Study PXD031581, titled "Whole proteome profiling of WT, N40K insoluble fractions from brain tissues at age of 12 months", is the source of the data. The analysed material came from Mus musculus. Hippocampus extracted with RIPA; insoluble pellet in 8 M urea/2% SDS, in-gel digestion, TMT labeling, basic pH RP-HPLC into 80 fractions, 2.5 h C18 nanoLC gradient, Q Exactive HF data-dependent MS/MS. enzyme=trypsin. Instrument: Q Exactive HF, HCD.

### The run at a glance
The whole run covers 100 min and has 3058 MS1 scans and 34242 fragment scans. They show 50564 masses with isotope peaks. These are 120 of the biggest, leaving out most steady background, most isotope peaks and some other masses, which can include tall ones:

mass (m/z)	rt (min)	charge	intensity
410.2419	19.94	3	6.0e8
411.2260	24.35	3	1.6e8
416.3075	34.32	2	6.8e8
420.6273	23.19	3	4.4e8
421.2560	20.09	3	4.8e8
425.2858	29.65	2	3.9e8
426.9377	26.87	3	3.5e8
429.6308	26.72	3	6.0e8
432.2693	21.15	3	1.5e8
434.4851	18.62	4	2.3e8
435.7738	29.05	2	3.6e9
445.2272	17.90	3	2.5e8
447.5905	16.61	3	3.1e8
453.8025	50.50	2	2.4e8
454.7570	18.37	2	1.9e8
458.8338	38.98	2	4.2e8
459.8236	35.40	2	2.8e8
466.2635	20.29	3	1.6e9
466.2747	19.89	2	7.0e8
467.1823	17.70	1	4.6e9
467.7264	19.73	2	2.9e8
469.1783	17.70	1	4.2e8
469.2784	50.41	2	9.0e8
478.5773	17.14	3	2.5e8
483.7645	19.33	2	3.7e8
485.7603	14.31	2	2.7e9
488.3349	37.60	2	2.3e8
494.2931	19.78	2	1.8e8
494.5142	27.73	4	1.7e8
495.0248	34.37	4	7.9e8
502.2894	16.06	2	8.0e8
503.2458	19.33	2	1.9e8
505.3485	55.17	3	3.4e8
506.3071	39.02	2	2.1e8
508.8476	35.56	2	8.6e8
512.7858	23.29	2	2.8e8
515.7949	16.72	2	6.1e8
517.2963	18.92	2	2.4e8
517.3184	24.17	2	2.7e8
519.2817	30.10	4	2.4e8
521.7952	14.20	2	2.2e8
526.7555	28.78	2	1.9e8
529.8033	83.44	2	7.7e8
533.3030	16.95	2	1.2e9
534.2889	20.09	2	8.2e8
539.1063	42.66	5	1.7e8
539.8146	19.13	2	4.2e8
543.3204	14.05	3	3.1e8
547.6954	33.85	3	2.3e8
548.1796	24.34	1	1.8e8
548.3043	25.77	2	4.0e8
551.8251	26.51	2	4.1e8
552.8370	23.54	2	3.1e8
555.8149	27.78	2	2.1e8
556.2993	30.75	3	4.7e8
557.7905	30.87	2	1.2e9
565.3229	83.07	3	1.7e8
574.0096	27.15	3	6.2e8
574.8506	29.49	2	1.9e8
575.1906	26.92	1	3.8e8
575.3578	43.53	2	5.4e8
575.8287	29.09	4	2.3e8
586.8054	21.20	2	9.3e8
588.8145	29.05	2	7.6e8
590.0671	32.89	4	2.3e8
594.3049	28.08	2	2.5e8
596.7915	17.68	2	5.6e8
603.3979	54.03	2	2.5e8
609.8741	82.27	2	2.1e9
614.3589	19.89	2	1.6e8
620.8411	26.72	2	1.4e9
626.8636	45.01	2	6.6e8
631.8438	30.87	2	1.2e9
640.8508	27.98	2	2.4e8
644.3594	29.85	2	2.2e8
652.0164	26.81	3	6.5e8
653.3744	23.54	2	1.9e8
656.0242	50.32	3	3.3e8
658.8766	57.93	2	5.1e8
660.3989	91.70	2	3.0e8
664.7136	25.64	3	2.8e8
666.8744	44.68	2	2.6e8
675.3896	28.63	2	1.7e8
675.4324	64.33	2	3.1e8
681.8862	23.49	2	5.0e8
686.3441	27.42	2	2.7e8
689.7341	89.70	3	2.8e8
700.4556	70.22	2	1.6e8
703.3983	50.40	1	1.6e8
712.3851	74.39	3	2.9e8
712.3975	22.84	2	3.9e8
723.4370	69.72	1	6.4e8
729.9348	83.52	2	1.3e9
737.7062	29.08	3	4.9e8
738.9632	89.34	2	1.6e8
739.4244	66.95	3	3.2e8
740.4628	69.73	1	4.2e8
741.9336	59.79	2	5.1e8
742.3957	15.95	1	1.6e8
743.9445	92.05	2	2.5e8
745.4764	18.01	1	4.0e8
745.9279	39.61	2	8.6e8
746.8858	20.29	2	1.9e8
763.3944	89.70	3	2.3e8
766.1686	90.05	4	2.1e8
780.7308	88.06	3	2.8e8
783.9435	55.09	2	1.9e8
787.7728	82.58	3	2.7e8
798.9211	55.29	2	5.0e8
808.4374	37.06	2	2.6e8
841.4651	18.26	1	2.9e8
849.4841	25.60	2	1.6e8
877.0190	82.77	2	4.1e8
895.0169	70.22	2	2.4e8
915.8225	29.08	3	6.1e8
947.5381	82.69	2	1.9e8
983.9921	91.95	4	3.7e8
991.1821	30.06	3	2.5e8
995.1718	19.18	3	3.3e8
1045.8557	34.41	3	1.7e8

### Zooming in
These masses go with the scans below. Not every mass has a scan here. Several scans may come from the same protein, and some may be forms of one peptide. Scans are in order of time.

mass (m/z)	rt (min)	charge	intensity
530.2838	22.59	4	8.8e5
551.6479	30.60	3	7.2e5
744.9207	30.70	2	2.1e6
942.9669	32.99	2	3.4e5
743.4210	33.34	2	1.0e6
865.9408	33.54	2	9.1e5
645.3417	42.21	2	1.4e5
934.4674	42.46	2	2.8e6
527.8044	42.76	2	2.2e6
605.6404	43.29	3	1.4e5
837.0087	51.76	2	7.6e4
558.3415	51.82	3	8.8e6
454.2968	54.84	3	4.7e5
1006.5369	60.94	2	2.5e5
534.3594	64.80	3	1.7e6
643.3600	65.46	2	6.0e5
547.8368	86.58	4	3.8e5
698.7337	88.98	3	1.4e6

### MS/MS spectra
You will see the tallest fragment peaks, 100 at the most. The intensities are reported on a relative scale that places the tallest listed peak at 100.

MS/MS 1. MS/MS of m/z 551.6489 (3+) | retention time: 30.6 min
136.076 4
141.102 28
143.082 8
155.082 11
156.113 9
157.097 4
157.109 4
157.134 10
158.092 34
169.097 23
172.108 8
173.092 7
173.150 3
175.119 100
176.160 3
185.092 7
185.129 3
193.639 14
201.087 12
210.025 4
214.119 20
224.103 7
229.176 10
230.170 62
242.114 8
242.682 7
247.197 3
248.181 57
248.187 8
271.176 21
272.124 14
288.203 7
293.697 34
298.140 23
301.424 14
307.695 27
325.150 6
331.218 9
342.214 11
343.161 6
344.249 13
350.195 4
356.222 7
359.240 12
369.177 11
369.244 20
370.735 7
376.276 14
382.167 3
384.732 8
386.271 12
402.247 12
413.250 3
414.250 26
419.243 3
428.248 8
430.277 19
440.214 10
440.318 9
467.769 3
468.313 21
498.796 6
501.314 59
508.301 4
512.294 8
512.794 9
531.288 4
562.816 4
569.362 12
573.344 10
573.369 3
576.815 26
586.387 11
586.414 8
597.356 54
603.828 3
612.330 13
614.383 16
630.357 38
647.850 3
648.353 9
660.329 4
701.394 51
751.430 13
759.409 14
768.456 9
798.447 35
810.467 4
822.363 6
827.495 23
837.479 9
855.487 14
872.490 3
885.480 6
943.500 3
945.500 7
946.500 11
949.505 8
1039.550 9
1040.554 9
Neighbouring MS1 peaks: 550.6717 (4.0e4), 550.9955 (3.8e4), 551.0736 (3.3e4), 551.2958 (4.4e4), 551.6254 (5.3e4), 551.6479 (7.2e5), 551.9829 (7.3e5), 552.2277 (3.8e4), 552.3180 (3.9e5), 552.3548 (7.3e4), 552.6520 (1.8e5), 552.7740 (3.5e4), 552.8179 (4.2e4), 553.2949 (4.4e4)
Rank 1: [+229.1629]-RVEPGSPAEAAALR - very high, 99%
Protein: Na(+)/H(+) exchange regulatory cofactor NHE-RF (Nherf2, A0A0R4IZX2)
Peak assignments:
- 141.102: int. PA-CO
- 143.082: int. AA
- 155.082: int. PG
- 157.097: int. SP-CO
- 157.109: y1-H2O
- 157.134: int. AL-CO
- 158.092: y1-NH3
- 169.097: int. PA
- 173.092: int. AE-CO
- 175.119: y1
- 185.092: int. SP
- 185.129: int. AL
- 193.639: b1++
- 201.087: int. AE
- 214.119: int. AAA
- 224.103: int. PGS-H2O
- 230.170: intact tag
- 242.114: int. PGS
- 271.176: y2-NH3
- 272.124: int. AEA
- 288.203: y2
- 298.140: int. PAE
- 307.695: b3++
- 342.214: y3-NH3
- 343.161: int. AEAA
- 356.222: b4++
- 359.240: y3
- 369.177: int. PAEA
- 384.732: b5++
- 386.271: b1
- 413.250: y4-NH3
- 419.243: b6-H2O++
- 428.248: b6++
- 430.277: y4
- 440.214: int. PAEAA
- 467.769: b7-H2O++
- 468.313: b2-NH3
- 501.314: y5
- 512.294: b8++
- 512.794: b8++ isotope
- 576.815: b9++
- 586.387: a3
- 597.356: b3-NH3
- 612.330: b10++
- 614.383: b3
- 630.357: y6
- 647.850: b11++
- 701.394: y7
- 751.430: b5-NH3
- 768.456: b5
- 798.447: y8
- 827.495: a6
- 837.479: b6-H2O
- 855.487: b6
- 885.480: y9
- 1039.550: y11
- 1040.554: y11 isotope

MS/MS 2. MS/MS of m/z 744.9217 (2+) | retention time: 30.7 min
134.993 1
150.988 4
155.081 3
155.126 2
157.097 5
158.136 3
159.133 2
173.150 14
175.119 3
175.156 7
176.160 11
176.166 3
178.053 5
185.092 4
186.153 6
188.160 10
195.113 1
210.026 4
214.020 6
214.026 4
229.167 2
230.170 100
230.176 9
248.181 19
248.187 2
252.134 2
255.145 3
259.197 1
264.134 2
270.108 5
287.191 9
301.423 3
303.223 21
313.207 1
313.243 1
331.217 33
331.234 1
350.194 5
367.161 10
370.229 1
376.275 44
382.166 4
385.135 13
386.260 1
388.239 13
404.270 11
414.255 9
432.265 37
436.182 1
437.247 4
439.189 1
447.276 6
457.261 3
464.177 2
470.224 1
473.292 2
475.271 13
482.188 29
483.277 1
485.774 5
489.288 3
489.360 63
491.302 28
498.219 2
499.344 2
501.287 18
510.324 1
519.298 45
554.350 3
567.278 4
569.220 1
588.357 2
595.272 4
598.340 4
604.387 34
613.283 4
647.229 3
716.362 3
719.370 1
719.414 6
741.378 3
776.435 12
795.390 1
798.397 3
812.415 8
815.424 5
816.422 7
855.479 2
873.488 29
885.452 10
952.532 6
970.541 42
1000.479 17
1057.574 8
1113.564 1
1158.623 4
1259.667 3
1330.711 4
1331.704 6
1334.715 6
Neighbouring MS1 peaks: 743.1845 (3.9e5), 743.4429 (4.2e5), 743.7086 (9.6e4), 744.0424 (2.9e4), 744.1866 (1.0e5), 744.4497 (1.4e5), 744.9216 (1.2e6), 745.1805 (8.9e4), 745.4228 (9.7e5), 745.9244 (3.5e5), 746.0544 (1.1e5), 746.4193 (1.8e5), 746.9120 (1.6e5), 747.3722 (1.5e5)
Rank 1: [+229.1629]-TTSPPGDDIK[+229.1629] - very high, 99%
Protein: Dedicator of cytokinesis protein 1 (Dock1, Q8BUR4)
Peak assignments:
- 155.081: int. PG
- 157.097: int. SP-CO
- 185.092: int. SP
- 195.113: int. PP
- 230.170: intact tag
- 252.134: int. PPG
- 270.108: int. PGD
- 303.223: a1
- 331.217: b1
- 367.161: int. PPGD
- 376.275: y1
- 385.135: int. PGDD
- 404.270: a2
- 414.255: b2-H2O
- 432.265: b2
- 437.247: y6++
- 482.188: int. PPGDD
- 485.774: y7++
- 489.360: y2
- 491.302: a3
- 498.219: int. PGDDI
- 501.287: b3-H2O
- 519.298: b3
- 595.272: int. PPGDDI
- 598.340: b4-H2O
- 604.387: y3
- 719.414: y4
- 776.435: y5
- 855.479: y6-H2O
- 873.488: y6
- 885.452: b7
- 952.532: y7-H2O
- 970.541: y7
- 1000.479: b8
- 1057.574: y8
- 1113.564: b9
- 1158.623: y9

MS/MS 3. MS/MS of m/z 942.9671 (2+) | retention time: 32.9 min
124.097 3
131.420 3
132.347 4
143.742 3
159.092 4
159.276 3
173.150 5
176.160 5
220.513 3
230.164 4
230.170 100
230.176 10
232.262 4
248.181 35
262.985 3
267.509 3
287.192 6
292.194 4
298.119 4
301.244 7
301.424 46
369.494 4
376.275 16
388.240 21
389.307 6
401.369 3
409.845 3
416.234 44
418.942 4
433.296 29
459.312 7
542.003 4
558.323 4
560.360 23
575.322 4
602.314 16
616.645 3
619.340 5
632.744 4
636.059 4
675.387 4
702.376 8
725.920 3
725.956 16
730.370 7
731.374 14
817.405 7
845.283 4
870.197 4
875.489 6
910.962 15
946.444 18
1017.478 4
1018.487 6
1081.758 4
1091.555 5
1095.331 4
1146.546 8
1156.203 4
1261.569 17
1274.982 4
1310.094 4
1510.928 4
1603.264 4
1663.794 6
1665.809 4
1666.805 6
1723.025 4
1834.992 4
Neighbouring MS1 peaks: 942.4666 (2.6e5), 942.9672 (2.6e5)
Rank 1: [+229.1629]-GEWQSEAQDTM[+15.9949]K[+229.1629] at M+1 - high, 95%
Protein: Gamma-aminobutyric acid type B receptor subunit 1 (Gabbr1, Q9WV18)
Peak assignments:
- 159.092: imm. W
- 230.170: intact tag
- 287.192: b1
- 376.275: y1
- 388.240: a2
- 416.234: b2
- 459.312: y2-CH4SO
- 560.360: y3-CH4SO
- 602.314: b3
- 675.387: y4-CH4SO
- 702.376: a4
- 730.370: b4
- 731.374: b4 isotope
- 817.405: b5
- 946.444: b6
- 1017.478: b7
- 1018.487: b7 isotope

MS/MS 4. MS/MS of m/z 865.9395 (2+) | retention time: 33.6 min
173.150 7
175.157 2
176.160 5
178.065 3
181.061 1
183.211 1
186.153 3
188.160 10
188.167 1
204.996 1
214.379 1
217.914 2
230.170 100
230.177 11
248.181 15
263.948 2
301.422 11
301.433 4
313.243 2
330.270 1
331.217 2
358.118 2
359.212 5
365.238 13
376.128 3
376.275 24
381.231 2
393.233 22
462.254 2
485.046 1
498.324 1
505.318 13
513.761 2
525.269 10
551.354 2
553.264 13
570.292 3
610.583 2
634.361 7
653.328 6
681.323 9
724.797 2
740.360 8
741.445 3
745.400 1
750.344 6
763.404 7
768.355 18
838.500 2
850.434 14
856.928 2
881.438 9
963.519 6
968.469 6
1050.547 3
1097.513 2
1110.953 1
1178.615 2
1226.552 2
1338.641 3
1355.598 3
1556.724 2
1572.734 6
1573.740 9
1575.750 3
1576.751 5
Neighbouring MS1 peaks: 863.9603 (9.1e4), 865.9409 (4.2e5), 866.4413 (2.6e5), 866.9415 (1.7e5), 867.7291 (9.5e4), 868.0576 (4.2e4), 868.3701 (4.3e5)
Rank 1: [+229.1629]-YC[+57.0215]QSLSEEEK[+229.1629] - very high, 99%
Protein: Prickle-like protein 1 (Prickle1, Q3U5C7)
Peak assignments:
- 230.170: intact tag
- 358.118: int. C[+57.0215]QS-H2O
- 365.238: a1
- 376.128: int. C[+57.0215]QS
- 376.275: y1
- 393.233: b1
- 505.318: y2
- 525.269: a2
- 553.264: b2
- 634.361: y3
- 653.328: a3
- 681.323: b3
- 740.360: a4
- 745.400: y4-H2O
- 750.344: b4-H2O
- 763.404: y4
- 768.355: b4
- 850.434: y5
- 856.928: precursor-H2O++
- 881.438: b5
- 963.519: y6
- 968.469: b6
- 1050.547: y7
- 1097.513: b7
- 1178.615: y8
- 1226.552: b8
- 1338.641: y9
- 1355.598: b9

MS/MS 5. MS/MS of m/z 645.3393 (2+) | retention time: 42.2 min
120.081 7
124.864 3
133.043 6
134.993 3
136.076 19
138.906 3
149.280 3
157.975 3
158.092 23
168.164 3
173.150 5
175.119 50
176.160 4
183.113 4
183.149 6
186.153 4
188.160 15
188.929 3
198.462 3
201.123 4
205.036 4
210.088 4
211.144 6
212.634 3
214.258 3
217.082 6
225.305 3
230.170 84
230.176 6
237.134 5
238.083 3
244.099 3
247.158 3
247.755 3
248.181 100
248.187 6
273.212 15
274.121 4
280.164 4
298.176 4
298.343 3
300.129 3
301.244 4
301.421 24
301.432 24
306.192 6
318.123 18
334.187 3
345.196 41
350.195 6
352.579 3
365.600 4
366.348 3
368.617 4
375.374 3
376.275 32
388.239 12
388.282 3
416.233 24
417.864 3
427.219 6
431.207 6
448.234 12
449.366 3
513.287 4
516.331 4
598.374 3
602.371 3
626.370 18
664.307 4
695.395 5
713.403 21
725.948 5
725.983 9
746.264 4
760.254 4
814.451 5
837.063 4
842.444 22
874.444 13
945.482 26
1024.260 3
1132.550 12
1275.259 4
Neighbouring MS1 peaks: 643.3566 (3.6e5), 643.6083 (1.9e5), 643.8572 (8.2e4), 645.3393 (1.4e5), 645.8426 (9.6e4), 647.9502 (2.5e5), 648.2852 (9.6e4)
Rank 1: [+229.1629]-DAPLSELC[+57.0215]R - very high, 99%
Protein: Terminal nucleotidyltransferase 4B (Tent4b, Q68ED3)
Peak assignments:
- 133.043: imm. C(cam)
- 158.092: y1-NH3
- 175.119: y1
- 230.170: intact tag
- 280.164: int. PLS-H2O
- 298.176: int. PLS
- 318.123: y2-NH3
- 345.196: b1
- 388.239: a2
- 416.233: b2
- 427.219: int. PLSE
- 431.207: y3-NH3
- 448.234: y3
- 513.287: b3
- 598.374: a4
- 626.370: b4
- 664.307: y5
- 695.395: b5-H2O
- 713.403: b5
- 814.451: a6
- 842.444: b6
- 874.444: y7
- 945.482: y8

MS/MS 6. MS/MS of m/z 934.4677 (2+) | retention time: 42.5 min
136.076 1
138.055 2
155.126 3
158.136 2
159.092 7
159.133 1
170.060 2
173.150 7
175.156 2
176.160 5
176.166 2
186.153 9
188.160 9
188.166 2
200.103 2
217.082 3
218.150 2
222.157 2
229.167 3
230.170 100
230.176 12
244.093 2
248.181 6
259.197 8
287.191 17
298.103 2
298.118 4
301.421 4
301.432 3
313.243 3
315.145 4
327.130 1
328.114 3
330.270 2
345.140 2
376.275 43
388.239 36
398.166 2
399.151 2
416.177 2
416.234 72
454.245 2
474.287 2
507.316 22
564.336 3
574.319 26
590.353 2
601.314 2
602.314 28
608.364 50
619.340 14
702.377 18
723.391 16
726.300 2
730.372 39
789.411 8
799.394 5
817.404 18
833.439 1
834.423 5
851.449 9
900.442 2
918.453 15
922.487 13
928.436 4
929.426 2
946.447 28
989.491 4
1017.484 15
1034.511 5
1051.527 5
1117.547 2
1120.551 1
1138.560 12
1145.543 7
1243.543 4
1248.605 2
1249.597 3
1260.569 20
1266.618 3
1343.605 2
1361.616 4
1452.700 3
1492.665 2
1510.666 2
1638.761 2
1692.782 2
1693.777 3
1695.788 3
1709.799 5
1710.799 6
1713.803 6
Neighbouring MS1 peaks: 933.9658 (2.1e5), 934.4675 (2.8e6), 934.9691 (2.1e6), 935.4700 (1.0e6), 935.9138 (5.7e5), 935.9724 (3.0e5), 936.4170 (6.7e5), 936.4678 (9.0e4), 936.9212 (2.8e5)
Rank 1: [+229.1629]-GEWQSEAQDTMK[+229.1629] - very high, 99%
Protein: Gamma-aminobutyric acid type B receptor subunit 1 (Gabbr1, Q9WV18)
Peak assignments:
- 159.092: imm. W
- 200.103: int. AQ
- 217.082: int. SE
- 230.170: intact tag
- 244.093: int. QD
- 259.197: a1
- 287.191: b1
- 315.145: int. WQ
- 327.130: int. QSE-H2O
- 345.140: int. QSE
- 376.275: y1
- 388.239: a2
- 416.177: int. QSEA
- 416.234: b2
- 507.316: y2
- 574.319: a3
- 590.353: y3-H2O
- 602.314: b3
- 608.364: y3
- 702.377: a4
- 723.391: y4
- 730.372: b4
- 789.411: a5
- 799.394: b5-H2O
- 817.404: b5
- 833.439: y5-H2O
- 834.423: y5-NH3
- 851.449: y5
- 918.453: a6
- 922.487: y6
- 928.436: b6-H2O
- 929.426: b6-NH3
- 946.447: b6
- 989.491: a7
- 1017.484: b7
- 1034.511: y7-NH3
- 1051.527: y7
- 1117.547: a8
- 1120.551: y8-H2O
- 1138.560: y8
- 1145.543: b8
- 1243.543: b9-NH3
- 1248.605: y9-H2O
- 1249.597: y9-NH3
- 1260.569: b9
- 1266.618: y9
- 1343.605: b10-H2O
- 1361.616: b10
- 1452.700: y10
- 1492.665: b11

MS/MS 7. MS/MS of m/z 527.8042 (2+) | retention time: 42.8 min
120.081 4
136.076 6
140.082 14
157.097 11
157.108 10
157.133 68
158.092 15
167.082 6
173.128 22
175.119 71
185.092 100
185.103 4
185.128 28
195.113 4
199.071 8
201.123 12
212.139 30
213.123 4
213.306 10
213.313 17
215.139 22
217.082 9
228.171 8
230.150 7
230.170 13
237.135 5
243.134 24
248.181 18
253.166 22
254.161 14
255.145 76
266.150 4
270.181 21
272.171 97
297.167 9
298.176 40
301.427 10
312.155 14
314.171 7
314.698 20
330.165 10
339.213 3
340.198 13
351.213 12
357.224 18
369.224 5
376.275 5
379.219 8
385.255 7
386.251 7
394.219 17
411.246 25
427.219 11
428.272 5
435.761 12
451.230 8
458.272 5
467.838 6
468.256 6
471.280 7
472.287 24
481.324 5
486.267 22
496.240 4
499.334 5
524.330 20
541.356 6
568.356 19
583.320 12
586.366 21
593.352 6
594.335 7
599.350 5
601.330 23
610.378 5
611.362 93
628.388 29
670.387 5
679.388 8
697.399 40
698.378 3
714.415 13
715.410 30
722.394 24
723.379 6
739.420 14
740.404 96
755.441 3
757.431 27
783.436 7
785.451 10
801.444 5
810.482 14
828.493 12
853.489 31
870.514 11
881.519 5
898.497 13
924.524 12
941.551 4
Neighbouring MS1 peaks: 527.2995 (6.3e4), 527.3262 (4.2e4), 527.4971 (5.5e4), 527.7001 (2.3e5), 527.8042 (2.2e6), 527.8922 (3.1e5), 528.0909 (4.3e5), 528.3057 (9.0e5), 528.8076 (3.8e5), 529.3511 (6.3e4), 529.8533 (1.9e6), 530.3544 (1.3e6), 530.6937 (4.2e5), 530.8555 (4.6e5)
Rank 1: [+42.0106]-AALESLRPR - very high, 99%
Protein: Na(+)/H(+) exchange regulatory cofactor NHE-RF (Nherf2, A0A0R4IZX2)
Peak assignments:
- 157.097: a2
- 157.108: y1-H2O
- 157.133: int. AL-CO
- 158.092: y1-NH3
- 167.082: b2-H2O
- 173.128: int. SL-CO
- 175.119: y1
- 185.092: b2
- 185.128: int. AL
- 199.071: int. ES-H2O
- 201.123: int. SL
- 215.139: int. LE-CO
- 217.082: int. ES
- 243.134: int. LE
- 254.161: y2-H2O
- 255.145: y2-NH3
- 270.181: a3
- 272.171: y2
- 298.176: b3
- 312.155: int. LES-H2O
- 314.171: int. ALE
- 314.698: y5++
- 330.165: int. LES
- 339.213: int. SLR-H2O
- 357.224: int. SLR
- 379.219: y6++
- 411.246: y3-NH3
- 427.219: b4
- 428.272: y3
- 435.761: y7++
- 471.280: y8++
- 486.267: int. ESLR
- 496.240: b5-H2O
- 524.330: y4-NH3
- 541.356: y4
- 610.378: y5-H2O
- 611.362: y5-NH3
- 628.388: y5
- 739.420: y6-H2O
- 740.404: y6-NH3
- 755.441: a7
- 757.431: y6
- 783.436: b7
- 853.489: y7-NH3
- 870.514: y7
- 924.524: y8-NH3
- 941.551: y8

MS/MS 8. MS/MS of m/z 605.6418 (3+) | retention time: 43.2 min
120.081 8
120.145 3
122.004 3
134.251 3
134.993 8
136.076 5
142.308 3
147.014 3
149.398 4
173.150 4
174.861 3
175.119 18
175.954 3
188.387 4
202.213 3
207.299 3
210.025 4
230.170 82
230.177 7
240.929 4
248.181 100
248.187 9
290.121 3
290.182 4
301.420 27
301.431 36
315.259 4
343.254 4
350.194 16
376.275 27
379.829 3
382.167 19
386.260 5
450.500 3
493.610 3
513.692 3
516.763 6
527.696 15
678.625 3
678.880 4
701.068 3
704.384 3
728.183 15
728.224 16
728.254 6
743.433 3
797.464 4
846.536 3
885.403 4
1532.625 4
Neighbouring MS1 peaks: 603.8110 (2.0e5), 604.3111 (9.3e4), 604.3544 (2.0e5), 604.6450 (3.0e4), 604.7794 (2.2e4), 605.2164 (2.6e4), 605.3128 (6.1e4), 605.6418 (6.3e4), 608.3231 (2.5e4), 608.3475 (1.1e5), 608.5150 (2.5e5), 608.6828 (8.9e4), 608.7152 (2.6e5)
Rank 1: no reliable match

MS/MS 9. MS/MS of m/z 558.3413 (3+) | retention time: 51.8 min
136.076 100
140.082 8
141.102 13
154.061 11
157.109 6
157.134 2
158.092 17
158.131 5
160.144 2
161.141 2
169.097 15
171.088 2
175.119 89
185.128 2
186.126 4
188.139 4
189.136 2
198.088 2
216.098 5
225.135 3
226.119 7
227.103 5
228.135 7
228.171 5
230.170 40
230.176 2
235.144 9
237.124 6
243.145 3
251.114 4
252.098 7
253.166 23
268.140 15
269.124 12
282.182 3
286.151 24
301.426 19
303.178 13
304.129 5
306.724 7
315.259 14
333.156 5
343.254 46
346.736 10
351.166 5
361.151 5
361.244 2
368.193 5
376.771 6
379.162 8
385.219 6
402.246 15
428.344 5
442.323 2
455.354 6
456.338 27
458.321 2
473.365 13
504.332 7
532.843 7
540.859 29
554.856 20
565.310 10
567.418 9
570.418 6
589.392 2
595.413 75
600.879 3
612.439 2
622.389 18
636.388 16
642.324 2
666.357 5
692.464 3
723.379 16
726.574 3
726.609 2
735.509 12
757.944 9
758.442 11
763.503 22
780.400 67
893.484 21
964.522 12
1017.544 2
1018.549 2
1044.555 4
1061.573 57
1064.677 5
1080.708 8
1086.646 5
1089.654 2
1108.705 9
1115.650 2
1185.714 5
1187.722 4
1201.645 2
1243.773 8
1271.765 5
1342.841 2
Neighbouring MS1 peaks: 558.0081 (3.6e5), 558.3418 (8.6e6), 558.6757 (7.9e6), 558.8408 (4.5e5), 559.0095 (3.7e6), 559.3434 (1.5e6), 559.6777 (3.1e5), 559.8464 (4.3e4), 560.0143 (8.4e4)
Rank 1: [+229.1629]-LLRPALGGTYVQR - very high, 99%
Protein: Netrin-G2 (Ntng2, Q8R4F1)
Peak assignments:
- 136.076: imm. Y
- 141.102: int. PA-CO
- 157.109: y1-H2O
- 157.134: int. AL-CO
- 158.092: y1-NH3
- 169.097: int. PA
- 175.119: y1
- 185.128: int. AL
- 198.088: int. GGT-H2O
- 216.098: int. GGT
- 228.135: int. VQ
- 230.170: intact tag
- 282.182: int. PAL
- 286.151: y2-NH3
- 303.178: y2
- 306.724: b3++
- 315.259: a1
- 343.254: b1
- 346.736: b4-NH3++
- 379.162: int. GGTY
- 385.219: y3-NH3
- 402.246: y3
- 428.344: a2
- 456.338: b2
- 504.332: b8++
- 554.856: b9++
- 565.310: y4
- 595.413: b3-NH3
- 612.439: b3
- 636.388: b10++
- 666.357: y5
- 692.464: b4-NH3
- 723.379: y6
- 763.503: b5-NH3
- 780.400: y7
- 893.484: y8
- 964.522: y9
- 1044.555: y10-NH3
- 1061.573: y10
- 1080.708: a9
- 1108.705: b9
- 1243.773: a10
- 1271.765: b10

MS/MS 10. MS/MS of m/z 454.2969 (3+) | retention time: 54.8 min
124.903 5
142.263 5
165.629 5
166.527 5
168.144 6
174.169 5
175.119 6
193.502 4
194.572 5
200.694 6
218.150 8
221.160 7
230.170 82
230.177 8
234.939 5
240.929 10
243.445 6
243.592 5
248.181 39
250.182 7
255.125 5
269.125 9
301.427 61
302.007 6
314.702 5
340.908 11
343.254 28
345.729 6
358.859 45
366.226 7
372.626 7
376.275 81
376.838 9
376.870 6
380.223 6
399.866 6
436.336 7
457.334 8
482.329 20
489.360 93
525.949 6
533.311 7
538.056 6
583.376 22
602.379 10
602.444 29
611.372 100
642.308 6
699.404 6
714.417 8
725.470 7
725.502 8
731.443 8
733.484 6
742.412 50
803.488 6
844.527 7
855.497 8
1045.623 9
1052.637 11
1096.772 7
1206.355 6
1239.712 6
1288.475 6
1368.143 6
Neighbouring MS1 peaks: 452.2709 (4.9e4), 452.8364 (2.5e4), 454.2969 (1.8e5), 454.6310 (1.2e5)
Rank 1: [+229.1629]-IREMILK[+229.1629] - moderate, 75%; or [+229.1629]-LREMILK[+229.1629] - very low, 15%
These differ only by I and L, which have the same mass.
Protein: Glucose-induced degradation protein 8 homolog (Gid8, Q9D7M1)
Peak assignments under the best match:
- 230.170: intact tag
- 250.182: b2++
- 314.702: b3++
- 343.254: b1
- 376.275: y1
- 380.223: b4++
- 482.329: b2-NH3
- 489.360: y2
- 602.444: y3
- 611.372: b3-NH3
- 733.484: y4
- 742.412: b4-NH3
- 855.497: b5-NH3

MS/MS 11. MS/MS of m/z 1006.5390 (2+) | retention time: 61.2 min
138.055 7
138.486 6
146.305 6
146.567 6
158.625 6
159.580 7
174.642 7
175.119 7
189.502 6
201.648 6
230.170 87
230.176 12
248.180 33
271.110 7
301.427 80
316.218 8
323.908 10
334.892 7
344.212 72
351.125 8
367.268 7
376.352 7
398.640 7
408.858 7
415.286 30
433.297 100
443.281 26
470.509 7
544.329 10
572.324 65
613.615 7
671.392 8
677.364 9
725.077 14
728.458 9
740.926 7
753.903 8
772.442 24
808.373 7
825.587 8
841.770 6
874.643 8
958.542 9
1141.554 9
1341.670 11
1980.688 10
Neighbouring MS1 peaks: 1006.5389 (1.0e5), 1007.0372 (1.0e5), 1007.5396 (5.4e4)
Rank 1: [+229.1629]-NVEVTVSVYDEDGK[+229.1629] - very high, 99%
Protein: Dedicator of cytokinesis protein 1 (Dock1, Q8BUR4)
Peak assignments:
- 230.170: intact tag
- 316.218: a1
- 344.212: b1
- 415.286: a2
- 433.297: y2
- 443.281: b2
- 544.329: a3
- 572.324: b3
- 671.392: b4
- 677.364: y4
- 772.442: b5
- 958.542: b7
- 1141.554: y8
- 1341.670: y10

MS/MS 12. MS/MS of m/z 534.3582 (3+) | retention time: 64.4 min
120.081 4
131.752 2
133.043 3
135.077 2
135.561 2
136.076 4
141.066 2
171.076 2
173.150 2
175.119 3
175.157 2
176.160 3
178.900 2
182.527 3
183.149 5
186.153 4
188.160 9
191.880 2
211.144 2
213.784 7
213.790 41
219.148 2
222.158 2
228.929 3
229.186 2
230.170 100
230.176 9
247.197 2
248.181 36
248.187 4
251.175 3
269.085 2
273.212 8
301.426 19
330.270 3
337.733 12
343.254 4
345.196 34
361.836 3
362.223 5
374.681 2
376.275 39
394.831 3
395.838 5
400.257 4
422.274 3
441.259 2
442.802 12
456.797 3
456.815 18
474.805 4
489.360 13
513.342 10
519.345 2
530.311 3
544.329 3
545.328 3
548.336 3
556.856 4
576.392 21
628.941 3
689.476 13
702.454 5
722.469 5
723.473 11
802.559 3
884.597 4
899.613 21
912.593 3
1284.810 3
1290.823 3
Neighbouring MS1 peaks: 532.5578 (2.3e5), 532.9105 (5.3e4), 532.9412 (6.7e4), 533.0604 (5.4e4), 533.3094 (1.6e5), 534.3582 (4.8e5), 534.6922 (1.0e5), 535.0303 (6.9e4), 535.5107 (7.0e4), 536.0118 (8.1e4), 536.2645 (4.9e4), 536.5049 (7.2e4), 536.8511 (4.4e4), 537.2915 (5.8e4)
Rank 1: [+229.1629]-DK[+229.1629]PLLSLK[+229.1629] - very high, 99%
Protein: F-box/LRR-repeat protein 4 (Fbxl4, Q8BH70)
Peak assignments:
- 230.170: intact tag
- 345.196: b1
- 376.275: y1
- 400.257: b3++
- 456.797: b4++
- 489.360: y2
- 513.342: b5++
- 556.856: b6++
- 576.392: y3
- 628.941: y7++
- 689.476: y4
- 702.454: b2
- 802.559: y5
- 884.597: a4
- 899.613: y6
- 912.593: b4

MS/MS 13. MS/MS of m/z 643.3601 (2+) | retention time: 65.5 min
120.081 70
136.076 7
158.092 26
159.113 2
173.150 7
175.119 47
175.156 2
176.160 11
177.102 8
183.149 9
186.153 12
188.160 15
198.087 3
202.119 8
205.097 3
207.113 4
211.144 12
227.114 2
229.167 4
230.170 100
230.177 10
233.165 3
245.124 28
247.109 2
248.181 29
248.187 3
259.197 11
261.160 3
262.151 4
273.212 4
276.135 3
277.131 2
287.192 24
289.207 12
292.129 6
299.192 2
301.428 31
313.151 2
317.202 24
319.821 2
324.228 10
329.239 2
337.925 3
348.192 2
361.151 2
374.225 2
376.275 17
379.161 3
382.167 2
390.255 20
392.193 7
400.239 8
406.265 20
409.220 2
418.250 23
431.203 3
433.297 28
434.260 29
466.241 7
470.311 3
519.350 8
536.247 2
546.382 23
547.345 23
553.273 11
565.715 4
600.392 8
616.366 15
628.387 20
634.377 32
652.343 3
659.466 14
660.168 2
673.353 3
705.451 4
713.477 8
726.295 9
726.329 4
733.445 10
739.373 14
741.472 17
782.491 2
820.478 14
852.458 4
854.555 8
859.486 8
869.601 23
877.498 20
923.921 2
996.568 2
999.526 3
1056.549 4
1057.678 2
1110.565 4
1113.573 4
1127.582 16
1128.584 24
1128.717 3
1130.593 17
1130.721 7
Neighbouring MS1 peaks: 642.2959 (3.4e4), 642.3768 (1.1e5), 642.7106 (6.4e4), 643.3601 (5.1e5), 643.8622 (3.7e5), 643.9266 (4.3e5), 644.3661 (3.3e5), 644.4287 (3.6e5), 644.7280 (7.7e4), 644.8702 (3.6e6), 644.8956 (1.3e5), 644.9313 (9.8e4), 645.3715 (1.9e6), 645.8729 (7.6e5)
Rank 1: [+229.1629]-GFISVSGFSR - very high, 99%
Protein: F-box/LRR-repeat protein 4 (Fbxl4, Q8BH70)
Peak assignments:
- 120.081: imm. F
- 158.092: y1-NH3
- 175.119: y1
- 230.170: intact tag
- 245.124: y2-NH3
- 259.197: a1
- 262.151: y2
- 287.192: b1
- 292.129: int. SGF
- 348.192: int. FIS
- 379.161: int. SGFS
- 392.193: y3-NH3
- 406.265: a2
- 409.220: y3
- 434.260: b2
- 466.241: y4
- 519.350: a3
- 536.247: y5-NH3
- 547.345: b3
- 553.273: y5
- 616.366: b4-H2O
- 634.377: b4
- 652.343: y6
- 705.451: a5
- 733.445: b5
- 739.373: y7
- 820.478: b6
- 852.458: y8
- 859.486: b7-H2O
- 877.498: b7
- 999.526: y9

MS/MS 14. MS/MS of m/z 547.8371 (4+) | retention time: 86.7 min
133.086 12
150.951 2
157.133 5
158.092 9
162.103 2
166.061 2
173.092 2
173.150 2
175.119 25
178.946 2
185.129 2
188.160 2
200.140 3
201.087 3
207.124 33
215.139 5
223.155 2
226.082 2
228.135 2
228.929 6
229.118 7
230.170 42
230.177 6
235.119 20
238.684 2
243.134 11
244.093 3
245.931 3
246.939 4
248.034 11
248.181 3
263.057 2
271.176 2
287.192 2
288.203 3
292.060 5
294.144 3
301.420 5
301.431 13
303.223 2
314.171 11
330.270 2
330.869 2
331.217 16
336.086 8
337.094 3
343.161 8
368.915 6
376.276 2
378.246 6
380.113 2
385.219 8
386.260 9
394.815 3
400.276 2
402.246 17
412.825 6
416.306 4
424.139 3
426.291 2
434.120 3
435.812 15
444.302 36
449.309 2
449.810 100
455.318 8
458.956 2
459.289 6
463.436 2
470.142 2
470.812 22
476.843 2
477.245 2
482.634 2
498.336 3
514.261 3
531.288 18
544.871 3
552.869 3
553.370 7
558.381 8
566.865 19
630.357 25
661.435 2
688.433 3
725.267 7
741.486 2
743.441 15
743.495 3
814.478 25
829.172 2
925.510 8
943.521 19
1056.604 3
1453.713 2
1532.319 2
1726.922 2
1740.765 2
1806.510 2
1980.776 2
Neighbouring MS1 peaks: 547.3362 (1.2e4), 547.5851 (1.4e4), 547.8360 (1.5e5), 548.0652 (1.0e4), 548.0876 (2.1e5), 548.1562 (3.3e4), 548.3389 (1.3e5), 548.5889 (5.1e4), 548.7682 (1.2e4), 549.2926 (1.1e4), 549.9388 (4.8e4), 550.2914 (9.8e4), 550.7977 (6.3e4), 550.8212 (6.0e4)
Rank 1: [+229.1629]-TLPK[+229.1629]PHLEAIVENLR - very high, 99%
Protein: ATP-dependent 6-phosphofructokinase, liver type (Pfkl, P12382)
Peak assignments:
- 157.133: int. AI-CO
- 158.092: y1-NH3
- 173.092: int. EA-CO
- 175.119: y1
- 185.129: int. AI
- 200.140: int. NL-CO
- 201.087: int. EA
- 207.124: int. PH-CO
- 215.139: int. LE-CO
- 226.082: int. EN-H2O
- 228.135: int. NL
- 229.118: int. VE
- 230.170: intact tag
- 235.119: int. PH
- 243.134: int. LE
- 244.093: int. EN
- 271.176: y2-NH3
- 288.203: y2
- 303.223: a1
- 314.171: int. LEA
- 331.217: b1
- 343.161: int. VEN
- 378.246: b6+++
- 385.219: y3-NH3
- 402.246: y3
- 416.306: a2
- 426.291: b2-H2O
- 444.302: b2
- 449.810: b4++
- 455.318: int. PK[+229.1629]
- 458.956: b8+++
- 477.245: int. PHLE
- 482.634: b9+++
- 498.336: b5++
- 514.261: y4-NH3
- 531.288: y4
- 566.865: b6++
- 630.357: y5
- 743.441: y6
- 814.478: y7
- 925.510: y8-H2O
- 943.521: y8
- 1056.604: y9

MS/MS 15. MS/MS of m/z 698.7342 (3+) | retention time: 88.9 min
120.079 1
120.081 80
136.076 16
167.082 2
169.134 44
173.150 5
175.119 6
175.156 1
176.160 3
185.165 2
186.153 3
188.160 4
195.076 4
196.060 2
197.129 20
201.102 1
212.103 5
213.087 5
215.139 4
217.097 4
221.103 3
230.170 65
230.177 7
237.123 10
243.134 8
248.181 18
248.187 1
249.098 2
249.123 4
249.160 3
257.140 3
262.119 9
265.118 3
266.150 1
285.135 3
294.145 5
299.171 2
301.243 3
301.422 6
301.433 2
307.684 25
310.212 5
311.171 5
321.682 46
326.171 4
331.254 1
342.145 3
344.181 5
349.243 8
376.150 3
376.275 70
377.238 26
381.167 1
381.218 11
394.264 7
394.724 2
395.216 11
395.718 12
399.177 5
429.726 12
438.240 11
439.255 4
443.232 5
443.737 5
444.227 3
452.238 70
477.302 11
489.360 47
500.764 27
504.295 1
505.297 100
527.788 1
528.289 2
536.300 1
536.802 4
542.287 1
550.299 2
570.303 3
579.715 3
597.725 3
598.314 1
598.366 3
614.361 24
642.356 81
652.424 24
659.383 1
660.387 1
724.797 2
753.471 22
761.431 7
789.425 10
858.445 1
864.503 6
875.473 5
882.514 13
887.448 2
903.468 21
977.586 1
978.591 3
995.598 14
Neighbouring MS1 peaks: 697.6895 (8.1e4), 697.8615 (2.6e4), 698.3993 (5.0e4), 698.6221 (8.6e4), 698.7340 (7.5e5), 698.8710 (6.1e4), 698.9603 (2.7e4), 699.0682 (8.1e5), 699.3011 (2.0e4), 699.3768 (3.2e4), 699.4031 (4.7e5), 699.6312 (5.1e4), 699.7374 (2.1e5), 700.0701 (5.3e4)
Rank 1: [+229.1629]-FQHFNPVLETYIK[+229.1629] - very high, 99%
Protein: Dedicator of cytokinesis protein 1 (Dock1, Q8BUR4)
Peak assignments:
- 120.081: imm. F
- 136.076: imm. Y
- 169.134: int. PV-CO
- 197.129: int. PV
- 212.103: int. NP
- 215.139: int. LE-CO
- 230.170: intact tag
- 237.123: int. TY-CO
- 243.134: int. LE
- 257.140: int. HF-CO
- 262.119: int. FN
- 265.118: int. TY
- 285.135: int. HF
- 310.212: int. PVL
- 311.171: int. NPV
- 321.682: b3++
- 326.171: int. LET-H2O
- 344.181: int. LET
- 349.243: a1
- 376.275: y1
- 377.238: b1
- 395.216: b4++
- 399.177: int. HFN
- 439.255: int. PVLE
- 443.232: b5-H2O++
- 443.737: b5-H2O++ isotope
- 452.238: b5++
- 477.302: a2
- 489.360: y2
- 500.764: b6++
- 505.297: b2
- 550.299: b7++
- 614.361: a3
- 642.356: b3
- 652.424: y3
- 753.471: y4
- 761.431: a4
- 789.425: b4
- 864.503: y5-H2O
- 875.473: a5
- 882.514: y5
- 903.468: b5
- 977.586: y6-H2O
- 995.598: y6

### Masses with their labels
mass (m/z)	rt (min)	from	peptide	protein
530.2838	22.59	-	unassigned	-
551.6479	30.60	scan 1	[+229.1629]-RVEPGSPAEAAALR	Nherf2
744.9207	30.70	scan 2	[+229.1629]-TTSPPGDDIK[+229.1629]	Dock1
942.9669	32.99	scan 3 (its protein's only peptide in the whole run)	[+229.1629]-GEWQSEAQDTM[+15.9949]K[+229.1629] at M+1	Gabbr1 (rests on one peptide)
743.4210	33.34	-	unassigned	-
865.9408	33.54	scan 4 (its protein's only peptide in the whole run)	[+229.1629]-YC[+57.0215]QSLSEEEK[+229.1629]	Prickle1 (rests on one peptide)
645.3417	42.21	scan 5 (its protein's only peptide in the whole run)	[+229.1629]-DAPLSELC[+57.0215]R	Tent4b (rests on one peptide)
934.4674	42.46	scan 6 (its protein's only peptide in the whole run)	[+229.1629]-GEWQSEAQDTMK[+229.1629]	Gabbr1 (rests on one peptide)
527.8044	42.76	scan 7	[+42.0106]-AALESLRPR	Nherf2
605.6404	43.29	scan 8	unassigned	-
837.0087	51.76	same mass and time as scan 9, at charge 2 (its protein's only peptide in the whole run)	[+229.1629]-LLRPALGGTYVQR	Ntng2 (rests on one peptide)
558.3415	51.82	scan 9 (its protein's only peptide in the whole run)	[+229.1629]-LLRPALGGTYVQR	Ntng2 (rests on one peptide)
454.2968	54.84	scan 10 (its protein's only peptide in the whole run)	[+229.1629]-IREMILK[+229.1629] (I or L uncertain)	Gid8 (rests on one peptide)
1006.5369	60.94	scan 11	[+229.1629]-NVEVTVSVYDEDGK[+229.1629]	Dock1
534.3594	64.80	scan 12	[+229.1629]-DK[+229.1629]PLLSLK[+229.1629]	Fbxl4
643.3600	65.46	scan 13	[+229.1629]-GFISVSGFSR	Fbxl4
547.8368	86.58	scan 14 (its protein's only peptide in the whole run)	[+229.1629]-TLPK[+229.1629]PHLEAIVENLR	Pfkl (rests on one peptide)
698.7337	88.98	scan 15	[+229.1629]-FQHFNPVLETYIK[+229.1629]	Dock1

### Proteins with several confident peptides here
- Scans 1 and 7: 2 peptides of Na(+)/H(+) exchange regulatory cofactor NHE-RF (Nherf2, A0A0R4IZX2). These scans cover residues 2-10 and 38-51 of its 337 residues.
- Scans 2, 11 and 15: 3 peptides of Dedicator of cytokinesis protein 1 (Dock1, Q8BUR4). These scans cover residues 447-460, 691-703 and 1386-1395 of its 1865 residues.
- Scans 12 and 13: 2 peptides of F-box/LRR-repeat protein 4 (Fbxl4, Q8BH70). These scans cover residues 230-237 and 359-368 of its 621 residues.